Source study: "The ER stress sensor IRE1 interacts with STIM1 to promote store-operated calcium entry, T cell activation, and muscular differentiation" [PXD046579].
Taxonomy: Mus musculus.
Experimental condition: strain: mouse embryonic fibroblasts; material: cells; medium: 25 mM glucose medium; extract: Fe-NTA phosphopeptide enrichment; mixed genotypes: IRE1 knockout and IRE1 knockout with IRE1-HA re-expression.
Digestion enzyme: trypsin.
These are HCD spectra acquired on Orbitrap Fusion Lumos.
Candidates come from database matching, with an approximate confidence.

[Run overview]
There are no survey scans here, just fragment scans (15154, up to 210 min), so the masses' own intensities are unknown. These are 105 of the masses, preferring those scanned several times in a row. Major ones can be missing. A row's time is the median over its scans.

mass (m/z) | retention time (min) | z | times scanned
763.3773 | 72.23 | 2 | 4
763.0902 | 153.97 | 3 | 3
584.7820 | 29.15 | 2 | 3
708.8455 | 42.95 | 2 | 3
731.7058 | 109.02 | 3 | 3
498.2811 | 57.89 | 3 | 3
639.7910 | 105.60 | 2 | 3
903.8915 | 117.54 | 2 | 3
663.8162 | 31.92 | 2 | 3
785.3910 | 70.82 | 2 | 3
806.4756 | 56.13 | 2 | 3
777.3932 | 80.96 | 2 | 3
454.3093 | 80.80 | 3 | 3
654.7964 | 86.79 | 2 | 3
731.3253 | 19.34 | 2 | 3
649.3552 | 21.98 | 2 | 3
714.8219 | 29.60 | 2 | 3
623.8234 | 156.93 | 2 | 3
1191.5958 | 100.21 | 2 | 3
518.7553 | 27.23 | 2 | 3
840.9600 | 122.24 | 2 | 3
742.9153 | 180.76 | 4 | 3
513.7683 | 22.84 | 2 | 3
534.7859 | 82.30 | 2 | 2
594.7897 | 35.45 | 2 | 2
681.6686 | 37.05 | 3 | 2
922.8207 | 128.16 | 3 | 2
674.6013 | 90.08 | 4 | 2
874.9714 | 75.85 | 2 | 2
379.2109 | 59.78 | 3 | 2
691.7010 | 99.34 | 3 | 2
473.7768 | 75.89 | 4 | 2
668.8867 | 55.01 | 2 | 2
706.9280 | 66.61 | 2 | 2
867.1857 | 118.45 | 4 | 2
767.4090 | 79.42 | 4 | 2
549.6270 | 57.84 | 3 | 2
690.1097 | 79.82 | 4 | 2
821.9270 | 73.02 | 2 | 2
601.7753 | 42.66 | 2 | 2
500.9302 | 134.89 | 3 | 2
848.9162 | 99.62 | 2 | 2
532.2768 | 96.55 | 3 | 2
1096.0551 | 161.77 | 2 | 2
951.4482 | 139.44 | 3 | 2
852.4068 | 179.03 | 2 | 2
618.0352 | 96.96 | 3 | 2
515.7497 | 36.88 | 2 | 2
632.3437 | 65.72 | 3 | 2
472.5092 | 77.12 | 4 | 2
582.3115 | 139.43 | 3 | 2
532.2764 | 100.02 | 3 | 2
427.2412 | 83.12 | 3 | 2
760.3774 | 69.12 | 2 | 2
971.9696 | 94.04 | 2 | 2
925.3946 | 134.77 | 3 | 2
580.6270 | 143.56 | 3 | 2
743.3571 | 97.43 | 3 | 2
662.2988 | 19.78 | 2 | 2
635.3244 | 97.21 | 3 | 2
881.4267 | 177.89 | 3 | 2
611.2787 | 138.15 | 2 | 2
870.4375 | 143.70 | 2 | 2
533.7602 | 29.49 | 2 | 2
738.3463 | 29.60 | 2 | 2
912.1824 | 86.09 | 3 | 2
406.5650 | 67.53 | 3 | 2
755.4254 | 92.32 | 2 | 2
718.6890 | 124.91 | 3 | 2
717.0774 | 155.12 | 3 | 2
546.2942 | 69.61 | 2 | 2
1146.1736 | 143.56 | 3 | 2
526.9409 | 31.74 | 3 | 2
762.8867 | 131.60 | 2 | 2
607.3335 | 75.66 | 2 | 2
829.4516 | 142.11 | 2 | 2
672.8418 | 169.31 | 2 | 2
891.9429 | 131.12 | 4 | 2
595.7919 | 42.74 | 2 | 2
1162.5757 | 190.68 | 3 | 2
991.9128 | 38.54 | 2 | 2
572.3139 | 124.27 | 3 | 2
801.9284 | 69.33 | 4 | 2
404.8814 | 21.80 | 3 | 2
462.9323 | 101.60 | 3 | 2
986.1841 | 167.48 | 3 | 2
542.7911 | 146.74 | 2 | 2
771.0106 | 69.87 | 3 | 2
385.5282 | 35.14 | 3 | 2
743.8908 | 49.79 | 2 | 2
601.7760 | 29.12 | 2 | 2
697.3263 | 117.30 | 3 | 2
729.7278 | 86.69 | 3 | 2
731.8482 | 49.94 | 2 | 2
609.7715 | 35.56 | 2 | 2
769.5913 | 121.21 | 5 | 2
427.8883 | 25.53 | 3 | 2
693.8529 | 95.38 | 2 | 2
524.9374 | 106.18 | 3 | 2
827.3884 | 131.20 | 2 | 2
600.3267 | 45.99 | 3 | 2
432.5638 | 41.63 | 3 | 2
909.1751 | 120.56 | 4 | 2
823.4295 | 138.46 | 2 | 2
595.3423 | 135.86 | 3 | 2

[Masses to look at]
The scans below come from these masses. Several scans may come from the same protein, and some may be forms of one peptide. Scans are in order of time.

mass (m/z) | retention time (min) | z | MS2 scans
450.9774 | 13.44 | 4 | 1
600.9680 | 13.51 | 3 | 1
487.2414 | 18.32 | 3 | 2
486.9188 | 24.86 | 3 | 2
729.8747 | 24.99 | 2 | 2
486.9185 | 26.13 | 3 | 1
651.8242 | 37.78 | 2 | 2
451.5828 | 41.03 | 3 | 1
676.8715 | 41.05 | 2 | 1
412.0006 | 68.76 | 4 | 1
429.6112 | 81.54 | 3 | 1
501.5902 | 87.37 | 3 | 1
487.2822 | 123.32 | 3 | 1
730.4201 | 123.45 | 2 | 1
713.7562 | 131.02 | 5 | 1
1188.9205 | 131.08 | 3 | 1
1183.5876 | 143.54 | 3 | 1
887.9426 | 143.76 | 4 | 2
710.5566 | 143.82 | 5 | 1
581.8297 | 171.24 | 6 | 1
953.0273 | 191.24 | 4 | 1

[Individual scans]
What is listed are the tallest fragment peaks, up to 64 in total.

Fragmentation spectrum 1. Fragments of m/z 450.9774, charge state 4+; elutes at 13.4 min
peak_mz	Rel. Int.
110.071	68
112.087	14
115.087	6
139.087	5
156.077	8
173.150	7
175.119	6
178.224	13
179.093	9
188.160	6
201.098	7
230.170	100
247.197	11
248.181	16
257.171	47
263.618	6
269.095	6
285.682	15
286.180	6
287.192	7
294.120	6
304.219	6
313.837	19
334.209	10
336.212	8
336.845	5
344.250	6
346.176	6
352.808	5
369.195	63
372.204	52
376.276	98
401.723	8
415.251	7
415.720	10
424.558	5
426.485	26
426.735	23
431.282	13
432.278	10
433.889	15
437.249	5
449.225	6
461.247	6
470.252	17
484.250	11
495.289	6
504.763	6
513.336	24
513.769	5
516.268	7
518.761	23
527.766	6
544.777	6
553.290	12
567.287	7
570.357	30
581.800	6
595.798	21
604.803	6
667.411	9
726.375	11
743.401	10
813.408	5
Best match: [TMT6plex]-GQRGDSHS[Phospho]PGHK[TMT6plex] (firm, 99%)
Fragment ions: y1 (376.276); y2 (513.336); y2^2+ (257.171); y3 (570.357); y3^2+ (285.682); y4 (667.411); y4^2+ (334.209); b1 (287.192); b2 (415.251); b3^2+ (286.180); b5 (743.401); b5^2+ (372.204); b6^2+ (415.720); b7^2+ (484.250); y6-98^2+ (437.249); b5-17 (726.375); b6-17 (813.408); b8-98^2+ (518.761); b9-98^2+ (567.287); b10-98^2+ (595.798); precursor-98^4+ (426.485); imm. H (110.071); imm. R-17 (112.087); tag ion (230.170); precursor-98^4+ isotope (426.735)

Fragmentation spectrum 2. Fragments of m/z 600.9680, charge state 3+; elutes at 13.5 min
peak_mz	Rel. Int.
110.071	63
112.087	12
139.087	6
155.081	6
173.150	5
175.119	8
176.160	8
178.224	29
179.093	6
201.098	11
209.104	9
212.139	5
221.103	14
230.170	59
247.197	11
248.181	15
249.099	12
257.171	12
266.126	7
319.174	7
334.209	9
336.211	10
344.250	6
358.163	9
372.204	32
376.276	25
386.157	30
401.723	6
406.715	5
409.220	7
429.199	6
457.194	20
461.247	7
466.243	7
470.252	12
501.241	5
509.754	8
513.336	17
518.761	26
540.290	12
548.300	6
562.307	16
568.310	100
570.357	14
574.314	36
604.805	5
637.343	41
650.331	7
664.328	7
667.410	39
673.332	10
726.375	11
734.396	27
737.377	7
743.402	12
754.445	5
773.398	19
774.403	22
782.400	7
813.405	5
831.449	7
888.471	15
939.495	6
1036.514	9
Same neutral mass as scan 1, in a different charge state and at about the same time. A modification may sit on another residue here, which would move the fragments between the two sites. Shared peaks include scan 1's b5, b5^2+, y1, y2, y2^2+, y3, y4 and y4^2+.
Best match: [TMT6plex]-GQRGDS[Phospho]HSPGHK[TMT6plex] (good, 90%); alternatively [TMT6plex]-GQRGDSHS[Phospho]PGHK[TMT6plex] (speculative, 5%)
Fragment ions, assuming the first: y1 (376.276); y2 (513.336); y2^2+ (257.171); y3 (570.357); y4 (667.410); y4^2+ (334.209); y5 (754.445); b5 (743.402); b5^2+ (372.204); b5-17 (726.375); b6-98^2+ (406.715); b8-98 (1036.514); b8-98^2+ (518.761); b11-98^2+ (664.328); precursor-98^3+ (568.310); imm. H (110.071); imm. R-17 (112.087); tag ion (230.170)

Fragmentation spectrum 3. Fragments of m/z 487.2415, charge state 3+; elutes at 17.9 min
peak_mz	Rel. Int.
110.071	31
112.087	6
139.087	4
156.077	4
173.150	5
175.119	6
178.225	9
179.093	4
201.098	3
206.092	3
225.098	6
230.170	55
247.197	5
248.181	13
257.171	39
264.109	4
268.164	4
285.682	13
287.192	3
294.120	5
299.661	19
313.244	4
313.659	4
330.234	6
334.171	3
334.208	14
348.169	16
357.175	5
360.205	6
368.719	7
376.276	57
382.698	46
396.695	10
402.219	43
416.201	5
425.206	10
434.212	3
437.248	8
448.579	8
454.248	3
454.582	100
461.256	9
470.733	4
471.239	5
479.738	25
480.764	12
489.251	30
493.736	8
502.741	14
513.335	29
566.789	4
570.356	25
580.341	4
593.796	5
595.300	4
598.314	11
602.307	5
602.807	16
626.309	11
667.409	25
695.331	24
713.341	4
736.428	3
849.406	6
Relative to scan 1, the neutral mass is about 341.18 Da lighter. The peaks in common include that scan's b1, y1, y2, y2^2+, y3, y3^2+, y4 and y4^2+. Moved by the same mass, divided by the ion's charge: scan 1's b5 to 402.219 (b2 here), b7^2+ to 313.659 (b4^2+ here).
Best match: [TMT6plex]-GDSHS[Phospho]PGHK[TMT6plex] (firm, 99%)
Fragment ions: y1 (376.276); y2 (513.335); y2^2+ (257.171); y3 (570.356); y3^2+ (285.682); y4 (667.409); y4^2+ (334.208); b1 (287.192); b2 (402.219); b3 (489.251); b4 (626.309); b4^2+ (313.659); y5-98 (736.428); y5-98^2+ (368.719); y6-98^2+ (437.248); y7-98^2+ (480.764); b3-18 (471.239); b5-98 (695.331); b5-98^2+ (348.169); b6-98^2+ (396.695); b7-98 (849.406); b7-98^2+ (425.206); b8-98^2+ (493.736); a3 (461.256); a4 (598.314); precursor-98^3+ (454.582); internal SH (225.098); imm. H (110.071); tag ion (230.170)

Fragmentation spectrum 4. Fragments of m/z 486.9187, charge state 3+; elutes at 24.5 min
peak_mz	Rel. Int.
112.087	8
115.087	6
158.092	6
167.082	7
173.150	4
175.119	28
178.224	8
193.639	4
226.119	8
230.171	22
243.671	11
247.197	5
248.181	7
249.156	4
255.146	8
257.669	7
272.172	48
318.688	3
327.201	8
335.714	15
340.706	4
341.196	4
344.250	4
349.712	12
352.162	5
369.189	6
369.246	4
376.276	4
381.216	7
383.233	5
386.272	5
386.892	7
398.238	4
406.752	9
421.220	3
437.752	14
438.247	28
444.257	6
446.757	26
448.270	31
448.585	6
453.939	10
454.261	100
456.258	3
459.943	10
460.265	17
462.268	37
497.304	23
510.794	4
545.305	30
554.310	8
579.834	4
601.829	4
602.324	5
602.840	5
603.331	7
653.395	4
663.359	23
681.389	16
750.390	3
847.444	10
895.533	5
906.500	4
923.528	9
Best match: [TMT6plex]-RQPSPQPS[Phospho]PR (firm, 99%)
Fragment ions: y1 (175.119); y2 (272.172); b1 (386.272); b1^2+ (193.639); b2^2+ (257.669); b4^2+ (349.712); b5^2+ (398.238); b6 (923.528); b6^2+ (462.268); b7^2+ (510.794); y1-17 (158.092); y2-17 (255.146); y3-98 (341.196); y4-98 (438.247); y6-98 (663.359); y7-98 (750.390); y8-98 (847.444); b2-17 (497.304); b2-17^2+ (249.156); b4-17 (681.389); b4-18^2+ (340.706); b6-17 (906.500); b8-98^2+ (545.305); a6 (895.533); precursor-98^3+ (454.261); internal QP (226.119); imm. R-17 (112.087); tag ion (230.171)

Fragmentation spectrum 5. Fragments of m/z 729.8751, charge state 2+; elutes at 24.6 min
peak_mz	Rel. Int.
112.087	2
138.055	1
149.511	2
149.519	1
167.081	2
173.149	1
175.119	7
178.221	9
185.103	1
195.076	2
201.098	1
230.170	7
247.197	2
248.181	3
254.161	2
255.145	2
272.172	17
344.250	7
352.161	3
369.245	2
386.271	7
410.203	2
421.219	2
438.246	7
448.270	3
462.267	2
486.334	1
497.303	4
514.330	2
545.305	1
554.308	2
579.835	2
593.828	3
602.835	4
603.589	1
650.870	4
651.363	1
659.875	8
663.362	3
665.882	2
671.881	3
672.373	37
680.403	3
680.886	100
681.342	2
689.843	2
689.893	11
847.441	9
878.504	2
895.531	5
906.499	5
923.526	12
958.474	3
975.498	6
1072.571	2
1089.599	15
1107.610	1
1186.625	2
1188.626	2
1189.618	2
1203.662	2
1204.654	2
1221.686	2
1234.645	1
Same neutral mass as scan 4, in a different charge state and at about the same time. The peaks in common include that scan's b1, b6, b6^2+, y1 and y2.
Best match: [TMT6plex]-RQPSPQPS[Phospho]PR (firm, 99%)
Fragment ions: y1 (175.119); y2 (272.172); b1 (386.271); b2 (514.330); b6 (923.526); b6^2+ (462.267); y2-18 (254.161); y2-17 (255.145); y4-98 (438.246); y6-98 (663.362); y8-98 (847.441); y9-98 (975.498); b2-17 (497.303); b4-18 (680.403); b6-17 (906.499); b8-98 (1089.599); b8-98^2+ (545.305); b9-98^2+ (593.828); a2 (486.334); a6 (895.531); precursor-98^2+ (680.886); internal QPSP (410.203); imm. R-17 (112.087); tag ion (230.170)

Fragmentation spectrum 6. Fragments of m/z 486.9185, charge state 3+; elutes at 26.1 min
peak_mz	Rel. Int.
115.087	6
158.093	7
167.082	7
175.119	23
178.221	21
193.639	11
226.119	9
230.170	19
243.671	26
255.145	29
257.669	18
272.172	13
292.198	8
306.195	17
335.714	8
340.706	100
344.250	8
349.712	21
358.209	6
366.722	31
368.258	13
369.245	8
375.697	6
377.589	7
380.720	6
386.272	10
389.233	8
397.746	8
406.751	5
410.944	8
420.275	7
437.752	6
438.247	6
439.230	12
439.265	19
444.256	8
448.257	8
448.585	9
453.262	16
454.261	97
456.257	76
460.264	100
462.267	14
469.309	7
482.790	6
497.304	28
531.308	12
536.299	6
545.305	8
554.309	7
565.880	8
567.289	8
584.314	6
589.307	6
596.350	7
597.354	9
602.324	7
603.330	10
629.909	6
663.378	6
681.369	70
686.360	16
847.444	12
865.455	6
The same precursor as scan 4, but 2 min later. A modification may sit on another residue here, which would move the fragments between the two sites. The peaks in common include that scan's b1, b1^2+, b2^2+, y1 and y2.
Best match: [TMT6plex]-RQPS[Phospho]PQPSPR (firm, 99%)
Fragment ions: y1 (175.119); y2 (272.172); y4 (456.257); y5 (584.314); y6 (681.369); b1 (386.272); b1^2+ (193.639); b2^2+ (257.669); b3^2+ (306.195); y1-17 (158.093); y2-17 (255.145); y4-18 (438.247); y4-17 (439.230); y5-17 (567.289); y7-98^2+ (375.697); y8-98 (847.444); b2-17 (497.304); b4-98^2+ (340.706); b5-98^2+ (389.233); b6-98^2+ (453.262); b8-98^2+ (545.305); precursor-98^3+ (454.261); internal QP (226.119); tag ion (230.170)

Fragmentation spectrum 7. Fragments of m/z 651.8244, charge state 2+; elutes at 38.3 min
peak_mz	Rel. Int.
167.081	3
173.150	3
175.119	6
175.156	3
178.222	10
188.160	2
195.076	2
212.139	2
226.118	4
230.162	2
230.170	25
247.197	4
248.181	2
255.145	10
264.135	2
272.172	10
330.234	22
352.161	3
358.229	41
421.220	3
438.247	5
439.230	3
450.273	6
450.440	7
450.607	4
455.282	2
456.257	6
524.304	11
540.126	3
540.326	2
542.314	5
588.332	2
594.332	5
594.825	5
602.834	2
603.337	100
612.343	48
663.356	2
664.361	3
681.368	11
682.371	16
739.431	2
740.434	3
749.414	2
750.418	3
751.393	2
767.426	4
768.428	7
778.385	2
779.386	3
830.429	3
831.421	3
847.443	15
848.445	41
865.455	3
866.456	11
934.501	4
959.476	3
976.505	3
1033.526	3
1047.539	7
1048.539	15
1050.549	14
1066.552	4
Against scan 6, this peptide measures about 156.10 Da lighter. Recurring here: scan 6's y1, y2, y4 and y6.
Best match: [TMT6plex]-QPS[Phospho]PQPSPR (good, 90%); alternatively [TMT6plex]-QPSPQPS[Phospho]PR (speculative, 5%)
Fragment ions, assuming the first: y1 (175.119); y2 (272.172); y4 (456.257); y6 (681.368); b1 (358.229); b2 (455.282); y2-17 (255.145); y4-18 (438.247); y4-17 (439.230); y6-18 (663.356); y8-98 (847.443); b3-98 (524.304); b5-98 (749.414); a1 (330.234); precursor-98^2+ (602.834); tag ion (230.170)

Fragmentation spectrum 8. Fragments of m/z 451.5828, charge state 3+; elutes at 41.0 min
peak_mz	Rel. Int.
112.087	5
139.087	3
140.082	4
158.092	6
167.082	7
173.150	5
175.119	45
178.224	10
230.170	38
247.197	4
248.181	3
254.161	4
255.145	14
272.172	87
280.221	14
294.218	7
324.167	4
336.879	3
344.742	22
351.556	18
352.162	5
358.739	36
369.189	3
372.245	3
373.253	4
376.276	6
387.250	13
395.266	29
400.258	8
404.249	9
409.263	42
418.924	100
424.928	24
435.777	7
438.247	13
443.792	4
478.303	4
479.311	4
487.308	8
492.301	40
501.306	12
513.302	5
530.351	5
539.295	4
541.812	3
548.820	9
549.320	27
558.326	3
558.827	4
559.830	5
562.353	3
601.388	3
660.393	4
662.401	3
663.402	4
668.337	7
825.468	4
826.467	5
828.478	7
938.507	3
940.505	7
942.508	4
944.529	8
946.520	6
Best match: [TMT6plex]-K[TMT6plex]ETPS[Phospho]PR (firm, 99%)
Fragment ions: y1 (175.119); y2 (272.172); b1^2+ (294.218); b2^2+ (358.739); b3^2+ (409.263); y1-17 (158.092); y2-18 (254.161); y2-17 (255.145); y4-98 (438.247); y5-98 (539.295); y6-98 (668.337); b3-18^2+ (400.258); b5-98^2+ (492.301); precursor-98^3+ (418.924); imm. R-17 (112.087); tag ion (230.170)

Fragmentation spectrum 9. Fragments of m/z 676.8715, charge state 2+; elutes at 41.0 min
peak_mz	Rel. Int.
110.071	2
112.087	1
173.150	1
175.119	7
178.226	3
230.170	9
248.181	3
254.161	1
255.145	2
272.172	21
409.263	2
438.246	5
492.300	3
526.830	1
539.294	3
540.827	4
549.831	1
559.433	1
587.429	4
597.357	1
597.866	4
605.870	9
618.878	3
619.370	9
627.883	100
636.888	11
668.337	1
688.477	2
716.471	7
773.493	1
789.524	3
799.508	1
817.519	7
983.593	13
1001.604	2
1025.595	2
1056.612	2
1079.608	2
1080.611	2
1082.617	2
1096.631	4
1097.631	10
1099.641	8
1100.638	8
Best match: [TMT6plex]-K[TMT6plex]ETPS[Phospho]PR (firm, 99%)
Fragment ions: y1 (175.119); y2 (272.172); b1 (587.429); b2 (716.471); b3 (817.519); y2-18 (254.161); y2-17 (255.145); y4-98 (438.246); y5-98 (539.294); y6-98 (668.337); b3-18 (799.508); b5-98 (983.593); b5-98^2+ (492.300); b6-98^2+ (540.827); a1 (559.433); a2 (688.477); a3 (789.524); precursor-98^2+ (627.883); imm. R-17 (112.087); tag ion (230.170)

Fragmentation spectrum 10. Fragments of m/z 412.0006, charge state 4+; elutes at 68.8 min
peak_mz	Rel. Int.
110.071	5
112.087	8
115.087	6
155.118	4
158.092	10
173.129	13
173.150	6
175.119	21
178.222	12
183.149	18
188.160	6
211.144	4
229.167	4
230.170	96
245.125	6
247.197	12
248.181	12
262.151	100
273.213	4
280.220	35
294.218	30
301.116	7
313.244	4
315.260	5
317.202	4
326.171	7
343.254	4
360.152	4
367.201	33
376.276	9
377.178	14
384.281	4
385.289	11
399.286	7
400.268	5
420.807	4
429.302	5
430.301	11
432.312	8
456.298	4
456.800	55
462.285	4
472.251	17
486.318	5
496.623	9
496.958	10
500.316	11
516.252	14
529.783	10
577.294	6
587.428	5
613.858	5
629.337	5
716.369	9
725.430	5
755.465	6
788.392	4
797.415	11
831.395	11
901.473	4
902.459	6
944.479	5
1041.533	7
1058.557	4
Best match: [TMT6plex]-K[TMT6plex]PIDSLRDSR (firm, 99%)
Fragment ions: y1 (175.119); y2 (262.151); y3 (377.178); y6^2+ (367.201); y9 (1058.557); y9^2+ (529.783); b1 (587.428); b1^2+ (294.218); b3^2+ (399.286); b4^2+ (456.800); b5^2+ (500.316); y1-17 (158.092); y2-17 (245.125); y3-17 (360.152); y4-17 (516.252); y5-17 (629.337); y6-17 (716.369); y7-17 (831.395); y8-17 (944.479); y8-18^2+ (472.251); y9-17 (1041.533); internal PI-28 (183.149); internal PI (211.144); internal PID (326.171); imm. R-17 (112.087); tag ion (230.170)

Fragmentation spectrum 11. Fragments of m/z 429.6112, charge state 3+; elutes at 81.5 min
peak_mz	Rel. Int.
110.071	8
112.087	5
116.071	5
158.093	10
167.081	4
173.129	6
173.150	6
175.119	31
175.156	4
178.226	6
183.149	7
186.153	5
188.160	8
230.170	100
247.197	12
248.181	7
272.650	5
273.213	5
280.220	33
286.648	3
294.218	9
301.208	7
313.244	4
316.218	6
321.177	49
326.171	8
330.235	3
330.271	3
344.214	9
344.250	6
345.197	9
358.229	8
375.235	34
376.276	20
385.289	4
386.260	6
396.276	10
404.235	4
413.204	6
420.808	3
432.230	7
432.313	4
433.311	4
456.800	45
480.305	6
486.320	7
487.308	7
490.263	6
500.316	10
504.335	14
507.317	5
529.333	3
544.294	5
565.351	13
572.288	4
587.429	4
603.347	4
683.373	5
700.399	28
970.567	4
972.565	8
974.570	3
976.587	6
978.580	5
Compared with scan 10, this peptide measures about 358.16 Da lighter. The peaks in common include scan 10's b1, b1^2+, b4^2+, b5^2+ and y1. Shifted by that mass: scan 10's y9 to 700.399 (y6 here).
Best match: [TMT6plex]-K[TMT6plex]PIDSLR (firm, 99%)
Fragment ions: y1 (175.119); y3 (375.235); y4 (490.263); y5 (603.347); y6 (700.399); b1 (587.429); b1^2+ (294.218); b4^2+ (456.800); b5^2+ (500.316); y1-17 (158.093); y6-17 (683.373); internal PID (326.171); internal PIDS (413.204); imm. R-17 (112.087); tag ion (230.170)

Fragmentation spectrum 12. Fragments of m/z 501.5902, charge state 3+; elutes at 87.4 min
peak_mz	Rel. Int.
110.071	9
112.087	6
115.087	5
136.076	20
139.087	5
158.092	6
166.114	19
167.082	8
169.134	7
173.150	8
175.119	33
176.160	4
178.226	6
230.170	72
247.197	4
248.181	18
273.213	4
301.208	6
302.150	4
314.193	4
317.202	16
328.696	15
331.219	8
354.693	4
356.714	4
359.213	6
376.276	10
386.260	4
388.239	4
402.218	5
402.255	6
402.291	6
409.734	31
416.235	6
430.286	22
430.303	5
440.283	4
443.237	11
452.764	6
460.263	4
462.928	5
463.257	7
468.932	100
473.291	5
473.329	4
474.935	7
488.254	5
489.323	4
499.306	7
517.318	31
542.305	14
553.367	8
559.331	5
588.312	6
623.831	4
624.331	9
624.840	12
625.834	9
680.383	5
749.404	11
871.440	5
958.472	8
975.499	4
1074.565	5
Best match: [TMT6plex]-SLSYS[Phospho]PVERR (firm, 99%)
Fragment ions: y1 (175.119); y2 (331.219); y2^2+ (166.114); y3 (460.263); y4 (559.331); y5^2+ (328.696); b1 (317.202); b2 (430.286); b3 (517.318); b4 (680.383); y1-17 (158.092); y2-17 (314.193); y3-17 (443.237); y4-17 (542.305); y8-98 (975.499); y8-98^2+ (488.254); b3-18 (499.306); b5-98 (749.404); b8-98 (1074.565); a2 (402.291); a3 (489.323); precursor-98^3+ (468.932); imm. R-17 (112.087); imm. Y (136.076); tag ion (230.170)

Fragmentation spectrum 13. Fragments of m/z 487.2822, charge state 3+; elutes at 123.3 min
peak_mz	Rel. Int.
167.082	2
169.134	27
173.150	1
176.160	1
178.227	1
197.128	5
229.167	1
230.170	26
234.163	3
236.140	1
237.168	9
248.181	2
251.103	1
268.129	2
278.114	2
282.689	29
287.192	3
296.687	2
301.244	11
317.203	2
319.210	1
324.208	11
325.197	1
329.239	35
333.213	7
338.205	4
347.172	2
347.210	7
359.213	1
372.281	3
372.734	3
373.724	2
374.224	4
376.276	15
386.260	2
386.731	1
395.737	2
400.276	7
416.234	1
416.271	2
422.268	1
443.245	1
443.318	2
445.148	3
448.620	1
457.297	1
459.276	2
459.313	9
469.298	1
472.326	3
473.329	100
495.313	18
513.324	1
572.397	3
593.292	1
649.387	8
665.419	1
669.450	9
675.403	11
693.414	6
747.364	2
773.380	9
Best match: [TMT6plex]-VPS[Phospho]PTPVPK[TMT6plex] (good, 95%)
Fragment ions: y1 (376.276); y2 (473.329); y2^2+ (237.168); y3 (572.397); y4 (669.450); b1 (329.239); b3 (593.292); b3-98 (495.313); b5-98 (693.414); b5-18 (773.380); a1 (301.244); internal PV-28 (169.134); internal PV (197.128); tag ion (230.170)

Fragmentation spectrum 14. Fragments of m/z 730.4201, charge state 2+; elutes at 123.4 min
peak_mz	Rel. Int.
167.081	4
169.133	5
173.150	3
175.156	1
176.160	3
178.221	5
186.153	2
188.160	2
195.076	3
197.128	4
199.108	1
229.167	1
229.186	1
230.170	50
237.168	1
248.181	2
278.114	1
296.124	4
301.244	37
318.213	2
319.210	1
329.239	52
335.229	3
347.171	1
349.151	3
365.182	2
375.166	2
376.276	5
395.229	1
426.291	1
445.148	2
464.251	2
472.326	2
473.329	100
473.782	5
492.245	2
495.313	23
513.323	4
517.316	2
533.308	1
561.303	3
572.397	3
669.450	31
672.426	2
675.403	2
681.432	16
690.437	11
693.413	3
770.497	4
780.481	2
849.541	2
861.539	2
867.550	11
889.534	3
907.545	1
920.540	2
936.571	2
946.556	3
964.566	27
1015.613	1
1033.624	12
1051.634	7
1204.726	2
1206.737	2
The same neutral mass as scan 13, in a different charge state and at about the same time. Recurring here: that scan's b1, y1, y2, y3 and y4.
Best match: [TMT6plex]-VPS[Phospho]PTPVPK[TMT6plex] (firm, 99%)
Fragment ions: y1 (376.276); y2 (473.329); y3 (572.397); y4 (669.450); y4^2+ (335.229); y5 (770.497); y6 (867.550); b1 (329.239); b2 (426.291); y6-18 (849.541); y7-98 (936.571); y8-98 (1033.624); y8-98^2+ (517.316); b3-98 (495.313); b5-98 (693.413); b7-98 (889.534); a1 (301.244); precursor-98^2+ (681.432); internal PV-28 (169.133); internal PV (197.128); internal PT (199.108); internal PTPV (395.229); tag ion (230.170)

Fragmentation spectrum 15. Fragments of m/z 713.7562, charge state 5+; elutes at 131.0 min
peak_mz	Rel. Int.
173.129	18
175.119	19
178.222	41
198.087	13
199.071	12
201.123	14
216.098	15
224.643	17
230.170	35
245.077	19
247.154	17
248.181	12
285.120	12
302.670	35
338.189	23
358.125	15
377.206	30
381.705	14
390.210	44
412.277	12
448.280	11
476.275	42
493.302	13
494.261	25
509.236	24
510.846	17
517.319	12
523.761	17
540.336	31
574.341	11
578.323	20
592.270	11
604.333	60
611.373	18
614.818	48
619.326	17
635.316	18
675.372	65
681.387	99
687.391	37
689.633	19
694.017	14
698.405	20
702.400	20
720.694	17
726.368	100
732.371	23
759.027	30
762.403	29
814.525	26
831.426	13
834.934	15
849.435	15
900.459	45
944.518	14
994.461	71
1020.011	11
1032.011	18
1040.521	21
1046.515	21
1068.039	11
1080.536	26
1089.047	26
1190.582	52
Best match: [TMT6plex]-M[Oxidation]VQASSQSLLPPAQDRPRS[Phospho]PVPSAFSDQSR (good, 90%)
Fragment ions: y1 (175.119); y3 (390.210); y5 (592.270); y9 (994.461); y11 (1190.582); y20^3+ (759.027); b1 (377.206); b2 (476.275); b3 (604.333); b4 (675.372); b5 (762.403); b6 (849.435); y15-98^2+ (834.934); y19-98^2+ (1040.521); y20-98^2+ (1089.047); b2-64 (412.277); b3-64 (540.336); b4-64 (611.373); b5-64 (698.405); b6-18 (831.426); b8-18 (1046.515); a2 (448.280); internal PPAQD (509.236); tag ion (230.170)

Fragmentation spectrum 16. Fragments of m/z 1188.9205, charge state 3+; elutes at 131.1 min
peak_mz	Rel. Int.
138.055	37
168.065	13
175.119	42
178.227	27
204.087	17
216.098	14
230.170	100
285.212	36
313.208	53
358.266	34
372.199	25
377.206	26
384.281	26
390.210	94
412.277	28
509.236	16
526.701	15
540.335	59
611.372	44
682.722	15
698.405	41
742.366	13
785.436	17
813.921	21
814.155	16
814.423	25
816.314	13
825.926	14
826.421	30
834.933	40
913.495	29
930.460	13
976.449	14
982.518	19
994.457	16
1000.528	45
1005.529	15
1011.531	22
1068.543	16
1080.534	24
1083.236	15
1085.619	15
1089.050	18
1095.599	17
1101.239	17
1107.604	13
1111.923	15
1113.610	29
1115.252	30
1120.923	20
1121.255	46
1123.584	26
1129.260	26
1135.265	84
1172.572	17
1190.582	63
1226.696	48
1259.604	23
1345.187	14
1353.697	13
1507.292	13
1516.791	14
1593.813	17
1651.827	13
The same neutral mass as scan 15, in a different charge state and at about the same time. Shared peaks include that scan's b1, y1, y3, y9 and y11.
Best match: [TMT6plex]-M[Oxidation]VQASSQSLLPPAQDRPRS[Phospho]PVPSAFSDQSR (good, 85%)
Fragment ions: y1 (175.119); y3 (390.210); y9 (994.457); y11 (1190.582); b1 (377.206); y3-18 (372.199); y9-18 (976.449); y11-18 (1172.572); y12-98 (1259.604); y15-98^2+ (834.933); y20-98^2+ (1089.050); b2-64 (412.277); b3-64 (540.335); b4-64 (611.372); b5-64 (698.405); b6-64 (785.436); b7-64 (913.495); b8-64 (1000.528); b9-64 (1113.610); b10-64 (1226.696); internal PPAQD (509.236); tag ion (230.170)

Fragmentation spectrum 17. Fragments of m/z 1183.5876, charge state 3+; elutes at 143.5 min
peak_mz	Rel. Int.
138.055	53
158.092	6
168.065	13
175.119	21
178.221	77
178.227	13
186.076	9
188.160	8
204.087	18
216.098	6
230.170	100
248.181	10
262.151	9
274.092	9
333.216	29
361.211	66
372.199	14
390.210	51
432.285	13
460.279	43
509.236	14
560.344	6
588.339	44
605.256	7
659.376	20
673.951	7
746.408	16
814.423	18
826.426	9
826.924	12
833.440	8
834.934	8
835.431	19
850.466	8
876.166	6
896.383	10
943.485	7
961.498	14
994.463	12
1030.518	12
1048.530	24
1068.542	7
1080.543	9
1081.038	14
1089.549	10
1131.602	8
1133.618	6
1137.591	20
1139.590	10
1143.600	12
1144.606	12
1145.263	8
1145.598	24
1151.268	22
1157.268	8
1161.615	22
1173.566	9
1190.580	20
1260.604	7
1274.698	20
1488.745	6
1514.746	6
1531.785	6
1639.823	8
Against scan 16, the neutral mass is about 16.00 Da lighter. The peaks in common include that scan's y1, y3, y9 and y11. Shifted by that mass: scan 16's b1 to 361.211.
Best match: [TMT6plex]-MVQASSQSLLPPAQDRPRS[Phospho]PVPSAFSDQSR (firm, 99%)
Fragment ions: y1 (175.119); y2 (262.151); y3 (390.210); y9 (994.463); y11 (1190.580); b1 (361.211); b2 (460.279); b3 (588.339); b4 (659.376); b5 (746.408); b6 (833.440); b7 (961.498); b8 (1048.530); b9 (1161.615); b10 (1274.698); y1-17 (158.092); y3-18 (372.199); y15-98^2+ (834.934); y21-98^2+ (1145.598); b7-18 (943.485); b8-18 (1030.518); b9-18 (1143.600); a1 (333.216); a2 (432.285); a3 (560.344); a9 (1133.618); internal SQ (216.098); internal PPAQD (509.236); internal PSAFSD (605.256); tag ion (230.170); b9-18 isotope (1144.606)

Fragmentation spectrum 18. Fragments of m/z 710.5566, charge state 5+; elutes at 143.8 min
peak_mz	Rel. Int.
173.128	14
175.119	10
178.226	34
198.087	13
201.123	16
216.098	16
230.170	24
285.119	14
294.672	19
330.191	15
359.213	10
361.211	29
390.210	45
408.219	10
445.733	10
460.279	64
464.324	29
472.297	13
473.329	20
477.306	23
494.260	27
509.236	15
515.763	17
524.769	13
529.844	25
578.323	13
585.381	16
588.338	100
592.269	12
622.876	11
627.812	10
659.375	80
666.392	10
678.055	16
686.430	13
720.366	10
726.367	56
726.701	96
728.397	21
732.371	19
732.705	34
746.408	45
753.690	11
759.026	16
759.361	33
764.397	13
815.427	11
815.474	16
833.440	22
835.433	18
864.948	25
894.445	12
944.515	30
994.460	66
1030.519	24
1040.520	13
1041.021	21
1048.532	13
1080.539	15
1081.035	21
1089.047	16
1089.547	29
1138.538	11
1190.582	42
The same neutral mass as scan 17, at another charge and at about the same time. Recurring here: scan 17's b4, b5, b6, b8, y1, y3, y9 and y11.
Best match: [TMT6plex]-MVQASSQSLLPPAQDRPRS[Phospho]PVPSAFSDQSR (good, 90%)
Fragment ions: y1 (175.119); y3 (390.210); y5 (592.269); y9 (994.460); y11 (1190.582); y20^3+ (759.026); b1 (361.211); b2 (460.279); b3 (588.338); b4 (659.375); b5 (746.408); b6 (833.440); b8 (1048.532); y19-98^2+ (1040.520); y20-98^2+ (1089.047); b5-18 (728.397); b6-18 (815.427); internal SL-28 (173.128); internal SQ-18 (198.087); internal SL (201.123); internal SQ (216.098); internal PPAQD (509.236); tag ion (230.170); y20^3+ isotope (759.361); y19-98^2+ isotope (1041.021); y20-98^2+ isotope (1089.547)

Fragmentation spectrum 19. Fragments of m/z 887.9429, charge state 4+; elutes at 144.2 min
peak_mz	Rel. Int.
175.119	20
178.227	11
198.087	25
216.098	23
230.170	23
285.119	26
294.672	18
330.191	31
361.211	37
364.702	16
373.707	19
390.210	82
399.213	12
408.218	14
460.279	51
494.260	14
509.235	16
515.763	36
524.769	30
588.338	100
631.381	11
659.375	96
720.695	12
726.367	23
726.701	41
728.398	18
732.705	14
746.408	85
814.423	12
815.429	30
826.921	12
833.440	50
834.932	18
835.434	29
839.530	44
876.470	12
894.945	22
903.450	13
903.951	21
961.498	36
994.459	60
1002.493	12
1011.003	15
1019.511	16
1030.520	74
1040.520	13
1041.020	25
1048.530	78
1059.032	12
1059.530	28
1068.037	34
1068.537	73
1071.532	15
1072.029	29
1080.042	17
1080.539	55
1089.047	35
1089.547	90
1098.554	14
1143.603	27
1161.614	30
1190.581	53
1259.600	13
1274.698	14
The same neutral mass as scan 17, in a different charge state. Shared peaks include that scan's b7, b8, b9, b10, y1, y3, y9 and y11.
Best match: [TMT6plex]-MVQASSQSLLPPAQDRPRS[Phospho]PVPSAFSDQSR (firm, 99%)
Fragment ions: y1 (175.119); y3 (390.210); y9 (994.459); y11 (1190.581); b1 (361.211); b2 (460.279); b3 (588.338); b4 (659.375); b5 (746.408); b6 (833.440); b7 (961.498); b8 (1048.530); b9 (1161.614); b10 (1274.698); y12-98 (1259.600); y15-98^2+ (834.932); y19-98^2+ (1040.520); y20-98^2+ (1089.047); b5-18 (728.398); b6-18 (815.429); b8-18 (1030.520); b9-18 (1143.603); a4 (631.381); internal SQ-18 (198.087); internal SQ (216.098); internal PPAQD (509.235); tag ion (230.170); y15-98^2+ isotope (835.434); y19-98^2+ isotope (1041.020)

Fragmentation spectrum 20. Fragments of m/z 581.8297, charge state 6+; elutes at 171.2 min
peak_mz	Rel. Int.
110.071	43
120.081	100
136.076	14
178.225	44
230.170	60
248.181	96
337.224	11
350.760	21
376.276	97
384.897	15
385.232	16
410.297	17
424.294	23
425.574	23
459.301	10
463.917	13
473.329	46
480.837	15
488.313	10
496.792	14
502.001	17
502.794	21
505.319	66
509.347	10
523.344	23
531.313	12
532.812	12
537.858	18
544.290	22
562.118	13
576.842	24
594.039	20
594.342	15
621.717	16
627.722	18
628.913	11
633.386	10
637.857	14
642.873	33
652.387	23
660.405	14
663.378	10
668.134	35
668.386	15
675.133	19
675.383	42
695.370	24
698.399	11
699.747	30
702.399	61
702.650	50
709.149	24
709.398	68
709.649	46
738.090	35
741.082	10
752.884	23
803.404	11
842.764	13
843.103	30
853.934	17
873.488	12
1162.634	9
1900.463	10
Best match: no reliable match

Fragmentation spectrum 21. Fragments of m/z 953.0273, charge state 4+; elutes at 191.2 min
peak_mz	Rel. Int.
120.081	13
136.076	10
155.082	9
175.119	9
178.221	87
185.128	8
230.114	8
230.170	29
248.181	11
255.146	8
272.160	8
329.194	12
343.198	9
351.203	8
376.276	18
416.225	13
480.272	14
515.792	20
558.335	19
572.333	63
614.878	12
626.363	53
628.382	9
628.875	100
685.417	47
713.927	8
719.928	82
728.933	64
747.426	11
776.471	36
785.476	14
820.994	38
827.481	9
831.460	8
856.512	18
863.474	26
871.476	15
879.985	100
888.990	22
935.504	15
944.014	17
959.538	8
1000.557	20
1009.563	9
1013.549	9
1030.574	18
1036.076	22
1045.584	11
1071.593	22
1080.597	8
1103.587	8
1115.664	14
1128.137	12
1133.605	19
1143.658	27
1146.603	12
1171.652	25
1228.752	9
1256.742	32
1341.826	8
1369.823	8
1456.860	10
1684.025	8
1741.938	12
Best match: [TMT6plex]-TIRTEEAILISLAALQPGLTQVGSRPAS[Phospho]PLSGPR (good, 95%)
Fragment ions: y1 (175.119); y3 (329.194); y4 (416.225); y6 (626.363); b6 (959.538); b6^2+ (480.272); b7 (1030.574); b7^2+ (515.792); b8 (1143.658); b8^2+ (572.333); b9 (1256.742); b9^2+ (628.875); b10 (1369.823); b10^2+ (685.417); b11 (1456.860); b11^2+ (728.933); b12^2+ (785.476); b13^2+ (820.994); b14^2+ (856.512); y2-17 (255.146); y9-98 (863.474); y17-98^2+ (831.460); y18-98^2+ (879.985); y19-98^2+ (944.014); y20-98^2+ (1000.557); y21-98^2+ (1036.076); y22-98^2+ (1071.593); y23-98^2+ (1128.137); y24-98^2+ (1171.652); b7-17 (1013.549); b11-18^2+ (719.928); b12-18^2+ (776.471); a8 (1115.664); a9 (1228.752); a10 (1341.826); internal PG (155.082); internal AI (185.128); internal TQ (230.114); internal SLA (272.160); internal LTQ (343.198); tag ion (230.170)

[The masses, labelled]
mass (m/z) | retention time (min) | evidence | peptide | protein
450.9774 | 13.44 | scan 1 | [TMT6plex]-GQRGDSHS[Phospho]PGHK[TMT6plex] | Srrm2
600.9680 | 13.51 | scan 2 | [TMT6plex]-GQRGDS[Phospho]HSPGHK[TMT6plex] (site uncertain) | Srrm2
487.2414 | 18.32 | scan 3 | [TMT6plex]-GDSHS[Phospho]PGHK[TMT6plex] | Srrm2
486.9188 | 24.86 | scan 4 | [TMT6plex]-RQPSPQPS[Phospho]PR | Srrm2
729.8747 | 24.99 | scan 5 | [TMT6plex]-RQPSPQPS[Phospho]PR | Srrm2
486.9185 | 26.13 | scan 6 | [TMT6plex]-RQPS[Phospho]PQPSPR | Srrm2
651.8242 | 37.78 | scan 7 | [TMT6plex]-QPS[Phospho]PQPSPR (site uncertain) | Srrm2
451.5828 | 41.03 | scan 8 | [TMT6plex]-K[TMT6plex]ETPS[Phospho]PR | Srrm2
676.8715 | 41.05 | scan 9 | [TMT6plex]-K[TMT6plex]ETPS[Phospho]PR | Srrm2
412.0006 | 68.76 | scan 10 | [TMT6plex]-K[TMT6plex]PIDSLRDSR | Srrm2
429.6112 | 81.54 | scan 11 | [TMT6plex]-K[TMT6plex]PIDSLR | Srrm2
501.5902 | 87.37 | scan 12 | [TMT6plex]-SLSYS[Phospho]PVERR | Srrm2
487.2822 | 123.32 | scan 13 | [TMT6plex]-VPS[Phospho]PTPVPK[TMT6plex] | Srrm2
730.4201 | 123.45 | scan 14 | [TMT6plex]-VPS[Phospho]PTPVPK[TMT6plex] | Srrm2
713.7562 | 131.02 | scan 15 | [TMT6plex]-M[Oxidation]VQASSQSLLPPAQDRPRS[Phospho]PVPSAFSDQSR | Srrm2
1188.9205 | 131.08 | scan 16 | [TMT6plex]-M[Oxidation]VQASSQSLLPPAQDRPRS[Phospho]PVPSAFSDQSR | Srrm2
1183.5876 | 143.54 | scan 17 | [TMT6plex]-MVQASSQSLLPPAQDRPRS[Phospho]PVPSAFSDQSR | Srrm2
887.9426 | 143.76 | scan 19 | [TMT6plex]-MVQASSQSLLPPAQDRPRS[Phospho]PVPSAFSDQSR | Srrm2
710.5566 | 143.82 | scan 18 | [TMT6plex]-MVQASSQSLLPPAQDRPRS[Phospho]PVPSAFSDQSR | Srrm2
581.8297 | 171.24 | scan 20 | unknown | -
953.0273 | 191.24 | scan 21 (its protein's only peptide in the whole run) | [TMT6plex]-TIRTEEAILISLAALQPGLTQVGSRPAS[Phospho]PLSGPR | Spout1 (rests on one peptide)

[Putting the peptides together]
- Scans 1, 2, 3, 4, 5, 6, 7, 8, 9, 10, 11, 12, 13, 14, 15, 16, 17, 18 and 19: 10 peptides of Serine/arginine repetitive matrix protein 2 (Srrm2, Q8BTI8). These scans cover residues 2386-2415, 2533-2541, 2634-2662, 2674-2685 and 2687-2693 of its 2703 residues.